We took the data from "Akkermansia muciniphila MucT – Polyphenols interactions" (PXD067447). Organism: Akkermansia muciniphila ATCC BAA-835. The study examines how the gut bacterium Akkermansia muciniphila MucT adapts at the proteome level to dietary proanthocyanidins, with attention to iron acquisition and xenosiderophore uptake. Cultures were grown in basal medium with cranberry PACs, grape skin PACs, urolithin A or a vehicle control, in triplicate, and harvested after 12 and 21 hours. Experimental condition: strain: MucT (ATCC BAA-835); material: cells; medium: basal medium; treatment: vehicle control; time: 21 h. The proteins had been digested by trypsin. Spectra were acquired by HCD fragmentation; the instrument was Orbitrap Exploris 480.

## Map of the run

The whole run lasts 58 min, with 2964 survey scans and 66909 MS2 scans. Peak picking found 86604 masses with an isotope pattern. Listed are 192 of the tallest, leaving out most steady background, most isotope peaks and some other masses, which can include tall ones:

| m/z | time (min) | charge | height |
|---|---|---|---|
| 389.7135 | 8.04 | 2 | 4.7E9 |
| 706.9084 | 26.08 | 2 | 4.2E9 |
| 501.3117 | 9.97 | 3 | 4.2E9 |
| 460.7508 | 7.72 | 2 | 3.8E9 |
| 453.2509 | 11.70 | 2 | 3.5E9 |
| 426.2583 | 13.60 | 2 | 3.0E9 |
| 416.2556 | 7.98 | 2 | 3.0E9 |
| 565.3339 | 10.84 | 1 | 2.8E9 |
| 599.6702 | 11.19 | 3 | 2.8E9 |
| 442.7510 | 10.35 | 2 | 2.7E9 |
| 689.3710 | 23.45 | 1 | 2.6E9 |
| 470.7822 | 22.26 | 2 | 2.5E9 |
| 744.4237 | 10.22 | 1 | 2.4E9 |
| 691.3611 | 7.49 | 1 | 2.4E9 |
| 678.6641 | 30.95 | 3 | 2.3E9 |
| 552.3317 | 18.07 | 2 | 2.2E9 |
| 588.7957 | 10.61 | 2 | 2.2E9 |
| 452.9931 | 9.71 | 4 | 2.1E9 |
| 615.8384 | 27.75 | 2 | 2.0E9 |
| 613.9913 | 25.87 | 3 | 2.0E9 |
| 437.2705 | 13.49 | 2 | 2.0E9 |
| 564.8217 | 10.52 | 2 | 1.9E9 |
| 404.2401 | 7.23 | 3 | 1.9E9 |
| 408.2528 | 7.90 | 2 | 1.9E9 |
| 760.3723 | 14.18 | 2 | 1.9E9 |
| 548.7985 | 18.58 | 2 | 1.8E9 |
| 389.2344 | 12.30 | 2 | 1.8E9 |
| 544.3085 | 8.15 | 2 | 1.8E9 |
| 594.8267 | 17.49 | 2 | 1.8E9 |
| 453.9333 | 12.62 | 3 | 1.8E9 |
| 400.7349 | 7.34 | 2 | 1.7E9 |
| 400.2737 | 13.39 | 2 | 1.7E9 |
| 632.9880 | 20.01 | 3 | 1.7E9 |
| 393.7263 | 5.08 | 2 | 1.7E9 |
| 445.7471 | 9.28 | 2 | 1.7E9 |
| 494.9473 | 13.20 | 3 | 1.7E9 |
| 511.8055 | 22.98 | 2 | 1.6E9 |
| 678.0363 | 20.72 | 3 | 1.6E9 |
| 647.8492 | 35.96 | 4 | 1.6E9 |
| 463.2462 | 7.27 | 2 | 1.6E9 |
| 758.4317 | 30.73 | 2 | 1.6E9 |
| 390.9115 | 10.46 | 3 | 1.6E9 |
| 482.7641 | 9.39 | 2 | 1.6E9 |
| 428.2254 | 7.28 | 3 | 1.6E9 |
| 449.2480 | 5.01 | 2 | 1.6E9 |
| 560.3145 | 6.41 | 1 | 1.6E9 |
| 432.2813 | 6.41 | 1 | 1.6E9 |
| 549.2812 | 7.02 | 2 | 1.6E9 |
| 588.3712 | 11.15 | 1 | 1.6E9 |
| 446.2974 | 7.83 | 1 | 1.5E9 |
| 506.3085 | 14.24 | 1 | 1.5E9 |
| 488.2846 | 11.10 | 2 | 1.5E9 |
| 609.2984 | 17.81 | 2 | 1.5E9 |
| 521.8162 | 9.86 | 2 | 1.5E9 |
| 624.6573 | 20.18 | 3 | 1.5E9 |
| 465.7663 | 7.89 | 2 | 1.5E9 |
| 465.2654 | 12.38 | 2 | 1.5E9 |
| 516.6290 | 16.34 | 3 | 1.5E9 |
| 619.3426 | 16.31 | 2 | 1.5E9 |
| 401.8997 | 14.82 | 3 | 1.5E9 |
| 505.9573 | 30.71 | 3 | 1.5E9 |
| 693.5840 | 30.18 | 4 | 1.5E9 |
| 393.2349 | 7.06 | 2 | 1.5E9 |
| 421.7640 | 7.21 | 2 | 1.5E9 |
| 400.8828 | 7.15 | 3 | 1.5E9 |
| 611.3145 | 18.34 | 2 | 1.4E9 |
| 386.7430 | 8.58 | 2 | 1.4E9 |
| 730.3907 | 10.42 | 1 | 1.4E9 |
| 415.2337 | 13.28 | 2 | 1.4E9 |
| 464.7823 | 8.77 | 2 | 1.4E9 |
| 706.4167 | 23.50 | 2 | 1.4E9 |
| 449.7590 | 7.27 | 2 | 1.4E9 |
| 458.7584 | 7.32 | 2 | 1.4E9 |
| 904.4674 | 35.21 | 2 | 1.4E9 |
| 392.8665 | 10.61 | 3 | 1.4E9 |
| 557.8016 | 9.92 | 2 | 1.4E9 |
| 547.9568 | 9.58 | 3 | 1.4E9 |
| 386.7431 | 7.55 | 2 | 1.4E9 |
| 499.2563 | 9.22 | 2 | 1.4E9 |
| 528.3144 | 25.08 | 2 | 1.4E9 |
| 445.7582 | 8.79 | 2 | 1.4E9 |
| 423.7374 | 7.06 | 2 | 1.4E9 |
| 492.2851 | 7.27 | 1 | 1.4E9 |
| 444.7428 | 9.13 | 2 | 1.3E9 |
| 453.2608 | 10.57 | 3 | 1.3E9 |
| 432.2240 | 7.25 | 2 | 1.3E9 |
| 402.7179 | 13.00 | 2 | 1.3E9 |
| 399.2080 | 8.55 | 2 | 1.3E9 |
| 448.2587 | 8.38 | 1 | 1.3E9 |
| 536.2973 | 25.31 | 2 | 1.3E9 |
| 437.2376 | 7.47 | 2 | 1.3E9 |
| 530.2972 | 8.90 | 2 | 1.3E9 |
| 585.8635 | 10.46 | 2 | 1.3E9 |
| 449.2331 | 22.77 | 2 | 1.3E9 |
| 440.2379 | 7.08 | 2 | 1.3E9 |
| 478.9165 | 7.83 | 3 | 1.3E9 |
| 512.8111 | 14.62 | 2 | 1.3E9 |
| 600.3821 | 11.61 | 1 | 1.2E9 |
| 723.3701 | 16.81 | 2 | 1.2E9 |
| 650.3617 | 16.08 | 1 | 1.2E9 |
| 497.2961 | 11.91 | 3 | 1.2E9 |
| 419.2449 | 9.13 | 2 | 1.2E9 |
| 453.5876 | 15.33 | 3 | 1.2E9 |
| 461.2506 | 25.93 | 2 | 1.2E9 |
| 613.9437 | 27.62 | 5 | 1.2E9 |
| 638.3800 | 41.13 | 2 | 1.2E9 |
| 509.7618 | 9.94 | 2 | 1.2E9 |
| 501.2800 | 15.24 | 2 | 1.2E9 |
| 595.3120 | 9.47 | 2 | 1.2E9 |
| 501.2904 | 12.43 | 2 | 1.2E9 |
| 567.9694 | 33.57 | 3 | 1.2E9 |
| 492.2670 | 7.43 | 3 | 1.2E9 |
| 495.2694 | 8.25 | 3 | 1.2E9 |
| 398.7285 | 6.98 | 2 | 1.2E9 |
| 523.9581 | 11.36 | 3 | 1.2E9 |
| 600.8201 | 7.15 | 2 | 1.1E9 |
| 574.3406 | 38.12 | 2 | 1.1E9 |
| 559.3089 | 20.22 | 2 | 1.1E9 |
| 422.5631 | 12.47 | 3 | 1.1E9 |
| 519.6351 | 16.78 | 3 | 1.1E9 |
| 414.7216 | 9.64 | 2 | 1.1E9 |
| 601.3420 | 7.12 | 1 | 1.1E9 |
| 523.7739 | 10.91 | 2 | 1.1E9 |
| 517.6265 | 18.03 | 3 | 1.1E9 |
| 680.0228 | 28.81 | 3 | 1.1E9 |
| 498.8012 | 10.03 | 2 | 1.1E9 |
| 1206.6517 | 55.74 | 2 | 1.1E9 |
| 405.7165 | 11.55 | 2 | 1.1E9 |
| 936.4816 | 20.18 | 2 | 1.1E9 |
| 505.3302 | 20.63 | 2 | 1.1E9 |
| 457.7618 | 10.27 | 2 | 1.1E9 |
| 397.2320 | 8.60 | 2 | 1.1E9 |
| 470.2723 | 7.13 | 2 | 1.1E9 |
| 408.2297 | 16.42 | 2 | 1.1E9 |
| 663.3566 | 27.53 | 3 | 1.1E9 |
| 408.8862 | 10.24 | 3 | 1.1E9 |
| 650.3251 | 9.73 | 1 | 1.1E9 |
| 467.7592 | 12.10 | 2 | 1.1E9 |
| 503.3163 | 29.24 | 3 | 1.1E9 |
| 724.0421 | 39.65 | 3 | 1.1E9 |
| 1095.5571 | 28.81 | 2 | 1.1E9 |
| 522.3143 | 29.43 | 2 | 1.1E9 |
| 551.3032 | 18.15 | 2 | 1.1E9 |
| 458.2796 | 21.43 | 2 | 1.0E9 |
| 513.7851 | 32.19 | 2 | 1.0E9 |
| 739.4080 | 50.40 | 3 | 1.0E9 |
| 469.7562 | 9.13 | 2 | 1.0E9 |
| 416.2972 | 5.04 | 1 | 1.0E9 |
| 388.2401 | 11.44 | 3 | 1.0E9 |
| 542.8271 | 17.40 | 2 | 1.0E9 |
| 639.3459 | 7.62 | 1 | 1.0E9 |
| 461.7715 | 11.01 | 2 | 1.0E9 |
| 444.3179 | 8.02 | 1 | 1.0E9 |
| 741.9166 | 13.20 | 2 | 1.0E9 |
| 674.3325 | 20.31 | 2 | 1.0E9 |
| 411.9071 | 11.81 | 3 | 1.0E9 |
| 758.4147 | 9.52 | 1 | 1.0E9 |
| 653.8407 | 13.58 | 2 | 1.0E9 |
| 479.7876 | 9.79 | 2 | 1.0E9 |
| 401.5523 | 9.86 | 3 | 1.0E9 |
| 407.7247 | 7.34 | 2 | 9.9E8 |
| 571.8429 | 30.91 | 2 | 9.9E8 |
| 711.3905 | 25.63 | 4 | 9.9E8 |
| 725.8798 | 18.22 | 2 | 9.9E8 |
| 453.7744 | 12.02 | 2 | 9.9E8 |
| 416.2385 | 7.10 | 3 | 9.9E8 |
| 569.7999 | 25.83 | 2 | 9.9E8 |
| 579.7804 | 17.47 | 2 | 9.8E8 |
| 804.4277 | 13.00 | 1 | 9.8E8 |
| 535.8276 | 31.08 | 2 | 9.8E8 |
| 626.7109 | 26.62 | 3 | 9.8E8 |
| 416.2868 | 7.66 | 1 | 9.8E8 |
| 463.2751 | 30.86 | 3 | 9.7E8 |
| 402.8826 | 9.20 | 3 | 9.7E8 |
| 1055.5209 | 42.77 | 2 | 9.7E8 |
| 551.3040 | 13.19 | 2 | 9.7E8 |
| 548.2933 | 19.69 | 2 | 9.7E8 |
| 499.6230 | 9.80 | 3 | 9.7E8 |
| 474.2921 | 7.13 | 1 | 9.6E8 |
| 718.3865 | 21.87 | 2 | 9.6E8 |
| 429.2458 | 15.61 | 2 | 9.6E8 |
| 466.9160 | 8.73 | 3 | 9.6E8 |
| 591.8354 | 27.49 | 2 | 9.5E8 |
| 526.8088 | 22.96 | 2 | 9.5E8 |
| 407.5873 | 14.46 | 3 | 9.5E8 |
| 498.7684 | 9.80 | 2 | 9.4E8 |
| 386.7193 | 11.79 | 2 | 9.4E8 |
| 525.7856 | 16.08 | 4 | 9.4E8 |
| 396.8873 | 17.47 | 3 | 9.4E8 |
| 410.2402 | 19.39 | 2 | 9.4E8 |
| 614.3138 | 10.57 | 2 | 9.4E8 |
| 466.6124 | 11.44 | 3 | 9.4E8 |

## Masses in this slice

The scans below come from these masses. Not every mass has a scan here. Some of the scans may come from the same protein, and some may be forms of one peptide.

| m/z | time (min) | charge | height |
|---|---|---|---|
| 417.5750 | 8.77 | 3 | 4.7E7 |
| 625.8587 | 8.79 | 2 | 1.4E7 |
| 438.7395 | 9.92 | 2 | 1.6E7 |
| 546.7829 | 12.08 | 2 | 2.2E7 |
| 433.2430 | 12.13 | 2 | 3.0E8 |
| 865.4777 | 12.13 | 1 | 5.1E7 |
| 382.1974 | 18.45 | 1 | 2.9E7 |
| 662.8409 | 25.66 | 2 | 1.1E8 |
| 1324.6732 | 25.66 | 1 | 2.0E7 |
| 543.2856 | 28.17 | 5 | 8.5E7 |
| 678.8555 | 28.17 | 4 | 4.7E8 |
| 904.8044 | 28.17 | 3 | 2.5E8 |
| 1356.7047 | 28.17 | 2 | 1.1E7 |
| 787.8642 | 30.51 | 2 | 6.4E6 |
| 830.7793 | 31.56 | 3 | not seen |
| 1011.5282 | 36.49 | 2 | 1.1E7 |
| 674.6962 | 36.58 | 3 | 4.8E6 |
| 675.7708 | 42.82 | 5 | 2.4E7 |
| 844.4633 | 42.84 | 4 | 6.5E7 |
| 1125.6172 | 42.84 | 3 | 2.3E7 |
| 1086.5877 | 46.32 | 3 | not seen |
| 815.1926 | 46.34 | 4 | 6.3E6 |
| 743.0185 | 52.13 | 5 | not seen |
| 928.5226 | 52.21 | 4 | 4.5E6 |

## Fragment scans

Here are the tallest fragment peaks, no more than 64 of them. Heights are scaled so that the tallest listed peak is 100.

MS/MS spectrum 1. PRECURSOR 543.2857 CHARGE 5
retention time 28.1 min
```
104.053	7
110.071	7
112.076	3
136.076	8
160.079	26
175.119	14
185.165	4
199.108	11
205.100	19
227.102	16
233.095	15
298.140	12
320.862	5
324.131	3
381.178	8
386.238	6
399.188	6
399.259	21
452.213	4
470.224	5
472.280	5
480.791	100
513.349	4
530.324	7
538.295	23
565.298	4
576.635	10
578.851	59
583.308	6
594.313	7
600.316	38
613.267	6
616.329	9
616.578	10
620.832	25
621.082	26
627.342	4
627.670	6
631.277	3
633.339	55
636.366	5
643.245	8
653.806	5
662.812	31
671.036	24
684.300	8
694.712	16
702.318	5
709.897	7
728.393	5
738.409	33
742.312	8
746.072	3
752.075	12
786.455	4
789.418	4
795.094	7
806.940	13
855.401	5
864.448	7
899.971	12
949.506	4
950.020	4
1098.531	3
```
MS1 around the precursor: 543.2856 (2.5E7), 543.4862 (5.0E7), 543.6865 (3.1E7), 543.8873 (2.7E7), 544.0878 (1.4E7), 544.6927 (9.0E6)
Best hit: MTPEATALVADHGFDPVYGARPLKR [firm]
From: Chaperone protein ClpB (clpB, B2UQD4)
Explained peaks: 175.119 = y1; 513.349 = y4; 399.259 = y7++; 480.791 = y8++; 320.862 = y8+++; 530.324 = y9++; 578.851 = y10++; 386.238 = y10+++; 636.366 = y11++; 709.897 = y12++; 738.409 = y13++; 806.940 = y14++; 538.295 = y14+++; 864.448 = y15++; 576.635 = y15+++; 899.971 = y16++; 600.316 = y16+++; 949.506 = y17++; 633.339 = y17+++; 671.036 = y18+++; 694.712 = y19+++; 728.393 = y20+++; 752.075 = y21+++; 795.094 = y22+++; 233.095 = b2; 631.277 = b6; 702.318 = b7; 472.280 = y8-NH3++; 613.267 = b6-H2O; 684.300 = b7-H2O; 205.100 = a2; 199.108 = internal-TP; 227.102 = internal-PE; 298.140 = internal-PEA; 324.131 = internal-ADH; 399.188 = internal-TPEA; 470.224 = internal-PEATA; 583.308 = internal-PEATAL; 104.053 = immonium M; 110.071 = immonium H; 136.076 = immonium Y

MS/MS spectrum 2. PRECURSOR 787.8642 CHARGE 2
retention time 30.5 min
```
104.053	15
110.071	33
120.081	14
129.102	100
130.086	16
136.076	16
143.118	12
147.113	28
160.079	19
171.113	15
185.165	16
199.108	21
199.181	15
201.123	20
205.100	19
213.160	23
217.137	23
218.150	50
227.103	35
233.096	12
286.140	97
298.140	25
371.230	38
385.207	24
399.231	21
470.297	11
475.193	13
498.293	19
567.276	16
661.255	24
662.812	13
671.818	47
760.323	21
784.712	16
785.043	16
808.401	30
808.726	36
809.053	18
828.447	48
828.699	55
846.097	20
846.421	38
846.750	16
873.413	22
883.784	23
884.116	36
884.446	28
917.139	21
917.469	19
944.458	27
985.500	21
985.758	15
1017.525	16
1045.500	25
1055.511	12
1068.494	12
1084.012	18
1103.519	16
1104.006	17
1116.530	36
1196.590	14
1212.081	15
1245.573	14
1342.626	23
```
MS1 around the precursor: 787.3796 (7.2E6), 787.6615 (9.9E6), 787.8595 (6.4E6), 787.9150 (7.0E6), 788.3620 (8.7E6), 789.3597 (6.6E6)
Best hit: MTPEATALVADHGFD [firm]
From: Chaperone protein ClpB (clpB, B2UQD4)
Explained peaks: 475.193 = y4; 661.255 = y6; 760.323 = y7; 873.413 = y8; 1045.500 = y10; 1116.530 = y11; 1245.573 = y12; 1342.626 = y13; 671.818 = y13++; 233.096 = b2; 985.500 = b10; 662.812 = y13-H2O++; 205.100 = a2; 286.140 = internal-VAD; 298.140 = internal-PEA; 104.053 = immonium M; 110.071 = immonium H; 120.081 = immonium F

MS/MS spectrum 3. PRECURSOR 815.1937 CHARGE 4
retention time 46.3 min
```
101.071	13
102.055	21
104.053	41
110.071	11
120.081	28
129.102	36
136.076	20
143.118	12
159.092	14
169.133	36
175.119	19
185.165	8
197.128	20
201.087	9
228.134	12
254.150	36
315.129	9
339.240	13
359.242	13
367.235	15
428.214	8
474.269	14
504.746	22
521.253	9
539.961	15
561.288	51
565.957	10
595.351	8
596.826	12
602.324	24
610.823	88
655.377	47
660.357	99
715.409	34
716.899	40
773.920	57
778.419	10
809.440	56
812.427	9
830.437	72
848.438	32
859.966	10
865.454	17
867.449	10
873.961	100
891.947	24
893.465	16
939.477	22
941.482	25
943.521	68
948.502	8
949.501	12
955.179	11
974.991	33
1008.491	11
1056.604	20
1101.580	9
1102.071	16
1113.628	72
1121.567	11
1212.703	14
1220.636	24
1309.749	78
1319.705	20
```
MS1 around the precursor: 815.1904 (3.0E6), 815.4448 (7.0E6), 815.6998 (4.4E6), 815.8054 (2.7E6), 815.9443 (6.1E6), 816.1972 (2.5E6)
Best hit: AVSNRHIDDLVVLNAEMAPVGIIDLQDLAR [good]
From: KpsF/GutQ family protein (Amuc_0523, B2UNZ1)
Explained peaks: 175.119 = y1; 359.242 = y3; 474.269 = y4; 602.324 = y5; 715.409 = y6; 830.437 = y7; 943.521 = y8; 1056.604 = y9; 1113.628 = y10; 1212.703 = y11; 1309.749 = y12; 655.377 = y12++; 893.465 = b8; 1008.491 = b9; 504.746 = b9++; 1121.567 = b10; 561.288 = b10++; 1220.636 = b11; 610.823 = b11++; 1319.705 = b12; 660.357 = b12++; 716.899 = b13++; 773.920 = b14++; 809.440 = b15++; 539.961 = b15+++; 873.961 = b16++; 939.477 = b17++; 974.991 = b18++; 1101.580 = b21++; 812.427 = y7-H2O; 865.454 = b16-NH3++; 143.118 = a2; 169.133 = internal-PV-CO; 197.128 = internal-PV; 201.087 = internal-AE; 228.134 = internal-LN; 254.150 = internal-PVG; 315.129 = internal-NAE; 367.235 = internal-PVGI; 428.214 = internal-LNAE; 101.071 = immonium Q; 102.055 = immonium E; 104.053 = immonium M; 110.071 = immonium H

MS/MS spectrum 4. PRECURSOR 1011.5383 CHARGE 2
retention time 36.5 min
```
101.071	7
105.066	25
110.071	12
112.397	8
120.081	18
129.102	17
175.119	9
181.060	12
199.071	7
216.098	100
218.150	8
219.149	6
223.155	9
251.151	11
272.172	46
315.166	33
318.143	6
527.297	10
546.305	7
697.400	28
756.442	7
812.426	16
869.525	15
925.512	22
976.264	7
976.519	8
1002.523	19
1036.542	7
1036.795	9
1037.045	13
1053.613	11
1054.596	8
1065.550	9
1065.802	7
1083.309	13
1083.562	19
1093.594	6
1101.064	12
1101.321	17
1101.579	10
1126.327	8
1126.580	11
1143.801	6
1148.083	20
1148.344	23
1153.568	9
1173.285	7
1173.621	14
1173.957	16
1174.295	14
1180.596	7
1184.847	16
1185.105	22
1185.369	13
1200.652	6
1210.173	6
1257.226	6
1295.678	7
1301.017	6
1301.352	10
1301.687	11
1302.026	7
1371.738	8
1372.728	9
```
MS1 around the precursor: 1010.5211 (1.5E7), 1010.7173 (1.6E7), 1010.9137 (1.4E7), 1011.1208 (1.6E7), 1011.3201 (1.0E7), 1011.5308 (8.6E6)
Best hit: RFELPIISMTGNTGSSLAK [tentative]
From: KpsF/GutQ family protein (Amuc_0523, B2UNZ1), if the peptide is right
Explained peaks: 218.150 = y2; 546.305 = b4; 756.442 = b6; 869.525 = b7; 129.102 = y1-H2O; 120.081 = immonium F

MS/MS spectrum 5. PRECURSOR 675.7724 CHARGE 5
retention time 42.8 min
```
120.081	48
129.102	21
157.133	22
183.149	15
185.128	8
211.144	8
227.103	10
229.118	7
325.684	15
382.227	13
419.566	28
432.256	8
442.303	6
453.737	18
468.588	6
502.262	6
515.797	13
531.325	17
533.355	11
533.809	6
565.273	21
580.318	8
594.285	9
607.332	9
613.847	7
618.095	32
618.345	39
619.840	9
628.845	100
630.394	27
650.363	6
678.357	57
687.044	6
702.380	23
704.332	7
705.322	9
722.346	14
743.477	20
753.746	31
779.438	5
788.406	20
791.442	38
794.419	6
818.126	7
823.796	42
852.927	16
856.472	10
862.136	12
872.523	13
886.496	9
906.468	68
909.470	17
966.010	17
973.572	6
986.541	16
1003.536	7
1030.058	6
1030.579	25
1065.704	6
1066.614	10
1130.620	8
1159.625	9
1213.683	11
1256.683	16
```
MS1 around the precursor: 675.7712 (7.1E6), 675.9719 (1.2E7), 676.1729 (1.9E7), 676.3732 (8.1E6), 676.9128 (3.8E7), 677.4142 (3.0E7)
Best hit: AIQHDLLDPLSLKLLEGDFPEGTEIVVREK [firm]
From: Chaperone protein ClpB (clpB, B2UQD4)
Explained peaks: 432.256 = y3; 531.325 = y4; 630.394 = y5; 743.477 = y6; 872.523 = y7; 973.572 = y8; 515.797 = y9++; 1159.625 = y10; 580.318 = y10++; 1256.683 = y11; 628.845 = y11++; 419.566 = y11+++; 702.380 = y12++; 468.588 = y12+++; 788.406 = y14++; 852.927 = y15++; 909.470 = y16++; 966.010 = y17++; 1030.058 = y18++; 687.044 = y18+++; 753.746 = y20+++; 823.796 = y22+++; 862.136 = y23+++; 185.128 = b2; 565.273 = b5; 678.357 = b6; 791.442 = b7; 906.468 = b8; 453.737 = b8++; 502.262 = b9++; 986.541 = b18++; 129.102 = y1-H2O; 619.840 = y11-H2O++; 157.133 = a2; 650.363 = a6; 183.149 = internal-PL-CO; 211.144 = internal-PL; 227.103 = internal-PE; 229.118 = internal-DL; 442.303 = internal-LSLK; 120.081 = immonium F

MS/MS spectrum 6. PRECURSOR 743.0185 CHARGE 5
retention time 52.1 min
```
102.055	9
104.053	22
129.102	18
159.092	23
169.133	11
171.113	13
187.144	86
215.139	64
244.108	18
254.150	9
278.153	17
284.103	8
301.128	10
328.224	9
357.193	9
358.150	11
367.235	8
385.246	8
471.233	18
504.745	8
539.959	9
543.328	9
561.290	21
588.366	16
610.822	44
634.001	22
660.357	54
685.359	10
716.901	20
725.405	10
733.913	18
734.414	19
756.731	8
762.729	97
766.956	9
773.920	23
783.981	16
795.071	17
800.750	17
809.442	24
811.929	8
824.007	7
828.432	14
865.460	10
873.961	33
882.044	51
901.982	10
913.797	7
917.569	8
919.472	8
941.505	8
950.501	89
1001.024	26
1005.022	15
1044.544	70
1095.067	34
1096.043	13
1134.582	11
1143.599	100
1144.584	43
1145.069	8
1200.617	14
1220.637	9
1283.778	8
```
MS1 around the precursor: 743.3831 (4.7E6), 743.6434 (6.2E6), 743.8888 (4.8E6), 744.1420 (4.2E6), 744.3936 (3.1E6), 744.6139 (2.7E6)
Relative to scan 3, the neutral mass is about 453.31 Da heavier. Shared peaks include scan 3's b11, b11++, b12++, b13++, b14++, b15++, b15+++ and b16++. Shifted by that mass, divided by the ion's charge: that scan's y12++ to 882.044 (y16++ here).
Best hit: AVSNRHIDDLVVLNAEMAPVGIIDLQDLARLKLV [good]
From: KpsF/GutQ family protein (Amuc_0523, B2UNZ1)
Explained peaks: 1283.778 = y11; 783.981 = y14++; 882.044 = y16++; 588.366 = y16+++; 917.569 = y17++; 171.113 = b2; 504.745 = b9++; 561.290 = b10++; 1220.637 = b11; 610.822 = b11++; 660.357 = b12++; 716.901 = b13++; 773.920 = b14++; 809.442 = b15++; 539.959 = b15+++; 873.961 = b16++; 254.150 = internal-PVG; 367.235 = internal-PVGI; 102.055 = immonium E; 104.053 = immonium M

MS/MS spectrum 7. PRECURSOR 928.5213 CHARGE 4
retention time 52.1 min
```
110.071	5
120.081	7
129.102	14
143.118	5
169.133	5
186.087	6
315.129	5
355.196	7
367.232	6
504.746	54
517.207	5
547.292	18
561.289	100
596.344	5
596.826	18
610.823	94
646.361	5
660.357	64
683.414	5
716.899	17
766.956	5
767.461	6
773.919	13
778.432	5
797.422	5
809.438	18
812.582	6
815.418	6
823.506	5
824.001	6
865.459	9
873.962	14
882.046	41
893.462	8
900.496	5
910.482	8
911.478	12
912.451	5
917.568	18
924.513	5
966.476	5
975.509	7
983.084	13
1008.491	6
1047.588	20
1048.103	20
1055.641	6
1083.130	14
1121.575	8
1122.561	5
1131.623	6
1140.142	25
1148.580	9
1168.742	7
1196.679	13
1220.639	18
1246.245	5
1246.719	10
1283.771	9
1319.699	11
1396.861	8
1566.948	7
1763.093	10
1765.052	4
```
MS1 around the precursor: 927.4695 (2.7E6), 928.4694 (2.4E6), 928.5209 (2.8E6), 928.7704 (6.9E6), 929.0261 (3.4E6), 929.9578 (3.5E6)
Same neutral mass as scan 6, at another charge and at about the same time. Recurring here: that scan's b12++, b13++, b14++, b15++, b16++, y11, y16++ and y17++.
Best hit: AVSNRHIDDLVVLNAEMAPVGIIDLQDLARLKLV [firm]
From: KpsF/GutQ family protein (Amuc_0523, B2UNZ1)
Explained peaks: 812.582 = y7; 1168.742 = y10; 1283.771 = y11; 1396.861 = y12; 1566.948 = y14; 1763.093 = y16; 882.046 = y16++; 917.568 = y17++; 983.084 = y18++; 1047.588 = y19++; 1083.130 = y20++; 1140.142 = y21++; 1196.679 = y22++; 778.432 = b7; 893.462 = b8; 1008.491 = b9; 504.746 = b9++; 1121.575 = b10; 561.289 = b10++; 1220.639 = b11; 610.823 = b11++; 1319.699 = b12; 660.357 = b12++; 716.899 = b13++; 773.919 = b14++; 809.438 = b15++; 873.962 = b16++; 1131.623 = y21-NH3++; 865.459 = b16-NH3++; 966.476 = b18-NH3++; 143.118 = a2; 186.087 = internal-NA; 315.129 = internal-NAE; 367.232 = internal-PVGI; 110.071 = immonium H

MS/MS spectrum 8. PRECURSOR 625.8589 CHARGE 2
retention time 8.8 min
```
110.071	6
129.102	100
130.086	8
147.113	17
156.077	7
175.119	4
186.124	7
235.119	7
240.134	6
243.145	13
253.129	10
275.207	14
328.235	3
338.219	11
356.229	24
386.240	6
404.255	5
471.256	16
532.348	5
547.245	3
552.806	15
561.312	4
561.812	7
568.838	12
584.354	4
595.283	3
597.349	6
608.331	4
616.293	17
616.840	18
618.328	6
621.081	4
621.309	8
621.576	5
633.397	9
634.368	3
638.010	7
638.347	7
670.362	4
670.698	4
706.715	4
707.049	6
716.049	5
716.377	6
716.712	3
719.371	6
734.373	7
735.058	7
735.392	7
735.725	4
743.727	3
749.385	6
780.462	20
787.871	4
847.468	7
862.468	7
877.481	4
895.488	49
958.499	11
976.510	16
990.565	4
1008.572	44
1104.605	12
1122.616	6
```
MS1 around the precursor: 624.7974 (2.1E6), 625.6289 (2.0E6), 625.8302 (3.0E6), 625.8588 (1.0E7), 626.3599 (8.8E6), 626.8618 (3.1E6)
Best hit: GGKLDFTKEKK [firm]
From: Chaperone protein ClpB (clpB, B2UQD4)
Explained peaks: 147.113 = y1; 275.207 = y2; 404.255 = y3; 532.348 = y4; 633.397 = y5; 780.462 = y6; 895.488 = y7; 1008.572 = y8; 568.838 = y9++; 597.349 = y10++; 243.145 = b3; 356.229 = b4; 471.256 = b5; 618.328 = b6; 719.371 = b7; 847.468 = b8; 976.510 = b9; 1104.605 = b10; 552.806 = b10++; 129.102 = y1-H2O; 130.086 = y1-NH3; 386.240 = y3-H2O; 877.481 = y7-H2O; 990.565 = y8-H2O; 338.219 = b4-H2O; 958.499 = b9-H2O; 328.235 = a4; 186.124 = internal-GK

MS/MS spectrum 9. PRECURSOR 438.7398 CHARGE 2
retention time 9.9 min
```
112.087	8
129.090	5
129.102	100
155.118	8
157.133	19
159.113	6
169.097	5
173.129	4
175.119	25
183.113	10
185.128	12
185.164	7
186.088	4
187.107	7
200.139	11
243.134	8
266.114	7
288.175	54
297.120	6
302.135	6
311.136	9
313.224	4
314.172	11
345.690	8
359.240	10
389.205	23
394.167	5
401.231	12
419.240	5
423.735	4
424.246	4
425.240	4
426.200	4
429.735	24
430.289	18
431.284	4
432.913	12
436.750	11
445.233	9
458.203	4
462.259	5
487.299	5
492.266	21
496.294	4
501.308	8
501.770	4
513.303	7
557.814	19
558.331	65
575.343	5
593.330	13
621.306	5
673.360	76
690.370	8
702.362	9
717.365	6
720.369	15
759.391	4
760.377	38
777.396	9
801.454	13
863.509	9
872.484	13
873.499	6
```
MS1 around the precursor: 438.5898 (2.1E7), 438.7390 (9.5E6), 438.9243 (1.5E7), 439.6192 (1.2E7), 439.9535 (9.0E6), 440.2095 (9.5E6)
Best hit: VSDIMRR [firm]
From: KpsF/GutQ family protein (Amuc_0523, B2UNZ1)
Explained peaks: 175.119 = y1; 462.259 = y3; 575.343 = y4; 288.175 = y4++; 690.370 = y5; 345.690 = y5++; 777.396 = y6; 389.205 = y6++; 187.107 = b2; 302.135 = b3; 702.362 = b6; 445.233 = y3-NH3; 759.391 = y6-H2O; 760.377 = y6-NH3; 169.097 = b2-H2O; 159.113 = a2; 429.735 = p-H2O++; 401.231 = internal-IMR; 112.087 = immonium R-NH3
Looks chimeric with: KAIEAKDGAALRA/3 at m/z 438.59, with 200.139 = b2; 313.224 = b3; 359.240 = y3; 513.303 = b5; 558.331 = y6; 673.360 = y7; 801.454 = y8

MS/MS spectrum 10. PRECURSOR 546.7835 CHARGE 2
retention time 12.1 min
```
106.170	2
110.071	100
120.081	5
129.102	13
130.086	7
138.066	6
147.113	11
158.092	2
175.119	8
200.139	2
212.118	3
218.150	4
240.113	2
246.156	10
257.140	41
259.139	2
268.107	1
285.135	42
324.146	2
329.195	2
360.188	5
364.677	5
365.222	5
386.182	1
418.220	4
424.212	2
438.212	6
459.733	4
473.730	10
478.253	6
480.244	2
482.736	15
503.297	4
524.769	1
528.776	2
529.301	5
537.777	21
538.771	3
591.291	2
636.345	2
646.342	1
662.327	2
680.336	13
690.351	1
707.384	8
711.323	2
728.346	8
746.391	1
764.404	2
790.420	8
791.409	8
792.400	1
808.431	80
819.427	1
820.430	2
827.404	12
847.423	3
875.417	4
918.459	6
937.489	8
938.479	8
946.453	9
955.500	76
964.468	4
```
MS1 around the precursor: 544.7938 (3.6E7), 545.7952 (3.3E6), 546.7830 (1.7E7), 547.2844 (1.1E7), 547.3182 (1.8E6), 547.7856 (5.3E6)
Best hit: HFTARDFAK [firm]
From: KpsF/GutQ family protein (Amuc_0523, B2UNZ1)
Explained peaks: 147.113 = y1; 218.150 = y2; 365.222 = y3; 480.244 = y4; 636.345 = y5; 707.384 = y6; 808.431 = y7; 955.500 = y8; 478.253 = y8++; 285.135 = b2; 386.182 = b3; 728.346 = b6; 364.677 = b6++; 875.417 = b7; 438.212 = b7++; 946.453 = b8; 473.730 = b8++; 129.102 = y1-H2O; 130.086 = y1-NH3; 200.139 = y2-H2O; 690.351 = y6-NH3; 790.420 = y7-H2O; 791.409 = y7-NH3; 937.489 = y8-H2O; 938.479 = y8-NH3; 711.323 = b6-NH3; 257.140 = a2; 847.423 = a7; 918.459 = a8; 537.777 = p-H2O++; 329.195 = internal-TAR; 110.071 = immonium H; 120.081 = immonium F

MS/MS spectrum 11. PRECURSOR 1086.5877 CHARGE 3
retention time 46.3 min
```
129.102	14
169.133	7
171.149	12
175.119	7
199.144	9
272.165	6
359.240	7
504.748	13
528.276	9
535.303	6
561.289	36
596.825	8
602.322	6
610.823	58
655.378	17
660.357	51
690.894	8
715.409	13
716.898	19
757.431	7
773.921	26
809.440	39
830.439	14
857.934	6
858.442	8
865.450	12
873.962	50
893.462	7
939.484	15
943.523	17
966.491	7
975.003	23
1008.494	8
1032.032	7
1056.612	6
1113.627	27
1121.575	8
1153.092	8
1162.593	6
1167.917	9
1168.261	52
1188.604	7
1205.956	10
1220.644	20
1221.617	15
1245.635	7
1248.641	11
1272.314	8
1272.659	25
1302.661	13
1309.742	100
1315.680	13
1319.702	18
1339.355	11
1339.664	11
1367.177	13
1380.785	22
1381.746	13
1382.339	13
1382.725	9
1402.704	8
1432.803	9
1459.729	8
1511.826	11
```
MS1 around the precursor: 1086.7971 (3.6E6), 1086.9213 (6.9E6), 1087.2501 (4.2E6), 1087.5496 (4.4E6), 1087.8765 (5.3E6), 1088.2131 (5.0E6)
Same neutral mass as scan 3, at another charge and at about the same time. The peaks in common include scan 3's y5, y6, y7, y8, y9, y10, y12 and y12++.
Best hit: AVSNRHIDDLVVLNAEMAPVGIIDLQDLAR [firm]
From: KpsF/GutQ family protein (Amuc_0523, B2UNZ1)
Explained peaks: 175.119 = y1; 359.240 = y3; 602.322 = y5; 715.409 = y6; 830.439 = y7; 943.523 = y8; 1056.612 = y9; 1113.627 = y10; 1309.742 = y12; 655.378 = y12++; 1380.785 = y13; 690.894 = y13++; 1511.826 = y14; 893.462 = b8; 1008.494 = b9; 504.748 = b9++; 1121.575 = b10; 561.289 = b10++; 1220.644 = b11; 610.823 = b11++; 1319.702 = b12; 660.357 = b12++; 1432.803 = b13; 716.898 = b13++; 773.921 = b14++; 809.440 = b15++; 873.962 = b16++; 939.484 = b17++; 975.003 = b18++; 865.450 = b16-NH3++; 966.491 = b18-NH3++; 171.149 = internal-VV-CO; 199.144 = internal-VV

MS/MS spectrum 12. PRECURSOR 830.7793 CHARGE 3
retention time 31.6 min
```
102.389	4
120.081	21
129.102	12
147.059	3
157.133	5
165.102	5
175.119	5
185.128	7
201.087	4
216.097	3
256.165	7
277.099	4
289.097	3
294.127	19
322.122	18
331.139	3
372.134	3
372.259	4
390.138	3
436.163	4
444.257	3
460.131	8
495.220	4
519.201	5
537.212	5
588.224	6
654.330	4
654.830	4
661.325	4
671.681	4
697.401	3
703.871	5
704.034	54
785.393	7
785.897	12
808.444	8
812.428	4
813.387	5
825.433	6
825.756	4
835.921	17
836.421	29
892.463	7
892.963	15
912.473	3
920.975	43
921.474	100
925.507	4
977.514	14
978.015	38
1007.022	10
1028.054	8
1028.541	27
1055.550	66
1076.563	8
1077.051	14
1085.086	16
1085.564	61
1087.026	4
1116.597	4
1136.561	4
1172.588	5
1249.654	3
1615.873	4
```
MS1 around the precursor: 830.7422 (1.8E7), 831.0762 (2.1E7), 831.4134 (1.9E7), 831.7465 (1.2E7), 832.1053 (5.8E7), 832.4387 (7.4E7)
Best hit: none found

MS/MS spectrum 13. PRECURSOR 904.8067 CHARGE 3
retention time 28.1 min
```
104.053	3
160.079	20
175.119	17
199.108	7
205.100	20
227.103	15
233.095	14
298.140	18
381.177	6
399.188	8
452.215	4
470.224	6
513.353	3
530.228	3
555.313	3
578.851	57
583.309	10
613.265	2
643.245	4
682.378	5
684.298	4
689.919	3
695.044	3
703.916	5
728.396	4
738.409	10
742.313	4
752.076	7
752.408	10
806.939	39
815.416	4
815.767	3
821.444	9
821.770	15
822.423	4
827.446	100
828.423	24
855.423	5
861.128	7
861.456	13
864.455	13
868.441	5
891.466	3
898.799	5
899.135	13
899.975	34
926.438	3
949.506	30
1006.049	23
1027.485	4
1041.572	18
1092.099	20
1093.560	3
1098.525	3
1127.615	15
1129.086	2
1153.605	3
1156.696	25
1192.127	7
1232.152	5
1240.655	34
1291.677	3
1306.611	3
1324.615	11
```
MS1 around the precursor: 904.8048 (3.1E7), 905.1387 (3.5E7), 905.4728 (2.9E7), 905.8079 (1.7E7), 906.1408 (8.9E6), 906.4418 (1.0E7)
The same neutral mass as scan 1, in a different charge state and at about the same time. Shared peaks include that scan's y1, y4, y10++, y13++, y14++, y15++, y16++ and y17++.
Best hit: MTPEATALVADHGFDPVYGARPLKR [firm]
From: Chaperone protein ClpB (clpB, B2UQD4)
Explained peaks: 175.119 = y1; 513.353 = y4; 1156.696 = y10; 578.851 = y10++; 738.409 = y13++; 806.939 = y14++; 864.455 = y15++; 899.975 = y16++; 949.506 = y17++; 1006.049 = y18++; 1041.572 = y19++; 1092.099 = y20++; 1127.615 = y21++; 1192.127 = y22++; 1240.655 = y23++; 861.128 = y24+++; 233.095 = b2; 530.228 = b5; 891.466 = y16-NH3++; 1232.152 = y23-NH3++; 613.265 = b6-H2O; 684.298 = b7-H2O; 205.100 = a2; 898.799 = p-H2O+++; 899.135 = p-NH3+++; 199.108 = internal-TP; 227.103 = internal-PE; 298.140 = internal-PEA; 399.188 = internal-TPEA; 470.224 = internal-PEATA; 583.309 = internal-PEATAL; 104.053 = immonium M; 861.456 = y24+++ 13C

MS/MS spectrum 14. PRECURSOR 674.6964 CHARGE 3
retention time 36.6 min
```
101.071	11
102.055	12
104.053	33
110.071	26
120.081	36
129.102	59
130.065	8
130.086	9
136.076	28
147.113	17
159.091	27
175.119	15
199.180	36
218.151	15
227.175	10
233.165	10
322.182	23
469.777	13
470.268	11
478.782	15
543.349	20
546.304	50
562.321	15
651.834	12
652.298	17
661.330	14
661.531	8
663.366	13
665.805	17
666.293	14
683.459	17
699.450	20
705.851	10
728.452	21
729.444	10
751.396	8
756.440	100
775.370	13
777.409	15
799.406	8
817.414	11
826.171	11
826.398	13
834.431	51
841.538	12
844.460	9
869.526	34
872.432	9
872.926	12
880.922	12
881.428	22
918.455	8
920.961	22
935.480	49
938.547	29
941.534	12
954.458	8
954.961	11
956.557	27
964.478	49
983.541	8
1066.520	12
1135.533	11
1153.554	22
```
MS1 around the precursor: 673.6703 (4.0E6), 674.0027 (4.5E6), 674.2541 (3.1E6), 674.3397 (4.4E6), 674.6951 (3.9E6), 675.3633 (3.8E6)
Best hit: RFELPIISMTGNTGSSLAK [firm]
From: KpsF/GutQ family protein (Amuc_0523, B2UNZ1)
Explained peaks: 147.113 = y1; 218.151 = y2; 562.321 = y6; 663.366 = y7; 777.409 = y8; 834.431 = y9; 935.480 = y10; 1066.520 = y11; 1153.554 = y12; 546.304 = b4; 322.182 = b5++; 756.440 = b6; 869.526 = b7; 956.557 = b8; 478.782 = b8++; 129.102 = y1-H2O; 130.086 = y1-NH3; 918.455 = y10-NH3; 1135.533 = y12-H2O; 938.547 = b8-H2O; 469.777 = b8-H2O++; 470.268 = b8-NH3++; 199.180 = internal-II-CO; 227.175 = internal-II; 102.055 = immonium E; 104.053 = immonium M; 120.081 = immonium F

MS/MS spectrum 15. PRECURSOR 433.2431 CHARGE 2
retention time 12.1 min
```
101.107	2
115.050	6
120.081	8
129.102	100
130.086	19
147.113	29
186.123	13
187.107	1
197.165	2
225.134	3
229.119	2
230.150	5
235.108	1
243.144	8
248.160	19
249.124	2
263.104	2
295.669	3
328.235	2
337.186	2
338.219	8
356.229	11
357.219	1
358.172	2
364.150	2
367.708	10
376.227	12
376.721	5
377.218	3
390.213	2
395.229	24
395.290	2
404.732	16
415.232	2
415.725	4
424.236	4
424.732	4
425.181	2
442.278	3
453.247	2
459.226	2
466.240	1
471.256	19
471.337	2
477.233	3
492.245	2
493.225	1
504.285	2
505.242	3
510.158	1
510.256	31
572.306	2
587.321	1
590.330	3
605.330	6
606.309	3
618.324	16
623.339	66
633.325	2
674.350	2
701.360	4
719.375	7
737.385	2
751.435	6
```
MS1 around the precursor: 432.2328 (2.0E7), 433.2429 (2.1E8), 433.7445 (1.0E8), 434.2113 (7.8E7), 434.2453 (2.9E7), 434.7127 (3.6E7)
Relative to scan 8, this peptide measures about 385.23 Da lighter. Recurring here: scan 8's b3, b4, b5, b6, b7 and y1. Moved by the same mass, divided by the ion's charge: that scan's y5 to 248.160 (y2 here), y6 to 395.229 (y3 here), y7 to 510.256 (y4 here), y8 to 623.339 (y5 here), y10++ to 404.732 (y7++ here).
Best hit: GGKLDFTK [firm]
From: Chaperone protein ClpB (clpB, B2UQD4)
Explained peaks: 147.113 = y1; 248.160 = y2; 395.229 = y3; 510.256 = y4; 623.339 = y5; 751.435 = y6; 404.732 = y7++; 115.050 = b2; 243.144 = b3; 356.229 = b4; 471.256 = b5; 618.324 = b6; 719.375 = b7; 129.102 = y1-H2O; 130.086 = y1-NH3; 230.150 = y2-H2O; 377.218 = y3-H2O; 492.245 = y4-H2O; 493.225 = y4-NH3; 605.330 = y5-H2O; 606.309 = y5-NH3; 367.708 = y6-NH3++; 225.134 = b3-H2O; 338.219 = b4-H2O; 453.247 = b5-H2O; 701.360 = b7-H2O; 328.235 = a4; 590.330 = a6; 424.236 = p-H2O++; 424.732 = p-NH3++; 186.123 = internal-GK; 229.119 = internal-LD; 235.108 = internal-DF-CO; 249.124 = internal-FT; 263.104 = internal-DF; 364.150 = internal-DFT; 477.233 = internal-LDFT; 504.285 = internal-KLDF; 101.107 = immonium K; 120.081 = immonium F

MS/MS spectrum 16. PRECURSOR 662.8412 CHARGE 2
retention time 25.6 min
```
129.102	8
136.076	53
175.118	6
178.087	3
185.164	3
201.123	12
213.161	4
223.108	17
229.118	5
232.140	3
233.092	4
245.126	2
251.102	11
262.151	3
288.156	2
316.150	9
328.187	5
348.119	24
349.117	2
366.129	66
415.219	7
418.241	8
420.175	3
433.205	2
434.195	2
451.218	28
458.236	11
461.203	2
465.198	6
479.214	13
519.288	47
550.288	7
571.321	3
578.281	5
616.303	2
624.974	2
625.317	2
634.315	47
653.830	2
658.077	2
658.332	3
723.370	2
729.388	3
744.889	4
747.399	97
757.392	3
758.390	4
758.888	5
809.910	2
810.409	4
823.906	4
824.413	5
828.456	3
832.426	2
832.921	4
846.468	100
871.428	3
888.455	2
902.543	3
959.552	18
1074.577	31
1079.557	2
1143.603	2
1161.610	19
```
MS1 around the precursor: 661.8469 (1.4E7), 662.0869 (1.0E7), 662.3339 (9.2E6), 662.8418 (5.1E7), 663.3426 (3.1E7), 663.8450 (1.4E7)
Best hit: YSDIVLDTGVSR [firm]
From: KpsF/GutQ family protein (Amuc_0523, B2UNZ1)
Explained peaks: 175.118 = y1; 262.151 = y2; 418.241 = y4; 519.288 = y5; 634.315 = y6; 747.399 = y7; 846.468 = y8; 959.552 = y9; 1074.577 = y10; 1161.610 = y11; 251.102 = b2; 366.129 = b3; 479.214 = b4; 578.281 = b5; 245.126 = y2-NH3; 616.303 = y6-H2O; 729.388 = y7-H2O; 828.456 = y8-H2O; 1143.603 = y11-H2O; 233.092 = b2-H2O; 348.119 = b3-H2O; 461.203 = b4-H2O; 223.108 = a2; 451.218 = a4; 550.288 = a5; 653.830 = p-H2O++; 185.164 = internal-IV-CO; 201.123 = internal-DI-CO; 213.161 = internal-IV; 229.118 = internal-DI; 316.150 = internal-SDI; 328.187 = internal-DIV; 415.219 = internal-SDIV; 136.076 = immonium Y

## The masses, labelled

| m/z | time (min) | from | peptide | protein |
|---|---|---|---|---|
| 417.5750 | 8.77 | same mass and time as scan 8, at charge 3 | GGKLDFTKEKK | clpB |
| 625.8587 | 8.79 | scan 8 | GGKLDFTKEKK | clpB |
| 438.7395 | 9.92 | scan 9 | VSDIMRR | KpsF/GutQ family protein (B2UNZ1) |
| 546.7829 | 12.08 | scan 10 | HFTARDFAK | KpsF/GutQ family protein (B2UNZ1) |
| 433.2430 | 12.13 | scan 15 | GGKLDFTK | clpB |
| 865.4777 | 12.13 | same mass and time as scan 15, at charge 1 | GGKLDFTK | clpB |
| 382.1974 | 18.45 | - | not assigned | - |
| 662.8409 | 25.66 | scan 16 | YSDIVLDTGVSR | KpsF/GutQ family protein (B2UNZ1) |
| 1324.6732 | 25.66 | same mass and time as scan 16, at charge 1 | YSDIVLDTGVSR | KpsF/GutQ family protein (B2UNZ1) |
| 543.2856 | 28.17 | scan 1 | MTPEATALVADHGFDPVYGARPLKR | clpB |
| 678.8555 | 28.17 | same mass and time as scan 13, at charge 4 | MTPEATALVADHGFDPVYGARPLKR | clpB |
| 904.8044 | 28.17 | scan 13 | MTPEATALVADHGFDPVYGARPLKR | clpB |
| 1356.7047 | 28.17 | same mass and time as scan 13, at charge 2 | MTPEATALVADHGFDPVYGARPLKR | clpB |
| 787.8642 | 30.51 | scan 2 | MTPEATALVADHGFD | clpB |
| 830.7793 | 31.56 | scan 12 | not assigned | - |
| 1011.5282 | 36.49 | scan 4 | RFELPIISMTGNTGSSLAK (uncertain) | KpsF/GutQ family protein (B2UNZ1), if the peptide is right |
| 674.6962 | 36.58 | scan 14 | RFELPIISMTGNTGSSLAK | KpsF/GutQ family protein (B2UNZ1) |
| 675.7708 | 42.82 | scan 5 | AIQHDLLDPLSLKLLEGDFPEGTEIVVREK | clpB |
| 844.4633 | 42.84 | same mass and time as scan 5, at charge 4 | AIQHDLLDPLSLKLLEGDFPEGTEIVVREK | clpB |
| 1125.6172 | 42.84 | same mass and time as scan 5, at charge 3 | AIQHDLLDPLSLKLLEGDFPEGTEIVVREK | clpB |
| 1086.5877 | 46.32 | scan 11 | AVSNRHIDDLVVLNAEMAPVGIIDLQDLAR | KpsF/GutQ family protein (B2UNZ1) |
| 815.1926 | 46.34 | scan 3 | AVSNRHIDDLVVLNAEMAPVGIIDLQDLAR | KpsF/GutQ family protein (B2UNZ1) |
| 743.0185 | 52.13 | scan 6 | AVSNRHIDDLVVLNAEMAPVGIIDLQDLARLKLV | KpsF/GutQ family protein (B2UNZ1) |
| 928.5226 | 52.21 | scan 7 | AVSNRHIDDLVVLNAEMAPVGIIDLQDLARLKLV | KpsF/GutQ family protein (B2UNZ1) |

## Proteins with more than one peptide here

- Scans 1, 2, 5, 8, 13 and 15: 5 peptides of Chaperone protein ClpB (clpB, B2UQD4). These scans cover residues 795-860 of its 860 residues.
- Scans 3, 6, 7, 9, 10, 11, 14 and 16: 6 peptides of KpsF/GutQ family protein (Amuc_0523, B2UNZ1). These scans cover residues 115-145, 177-185, 200-206 and 290-323 of its 323 residues. Scan 4 may belong here too.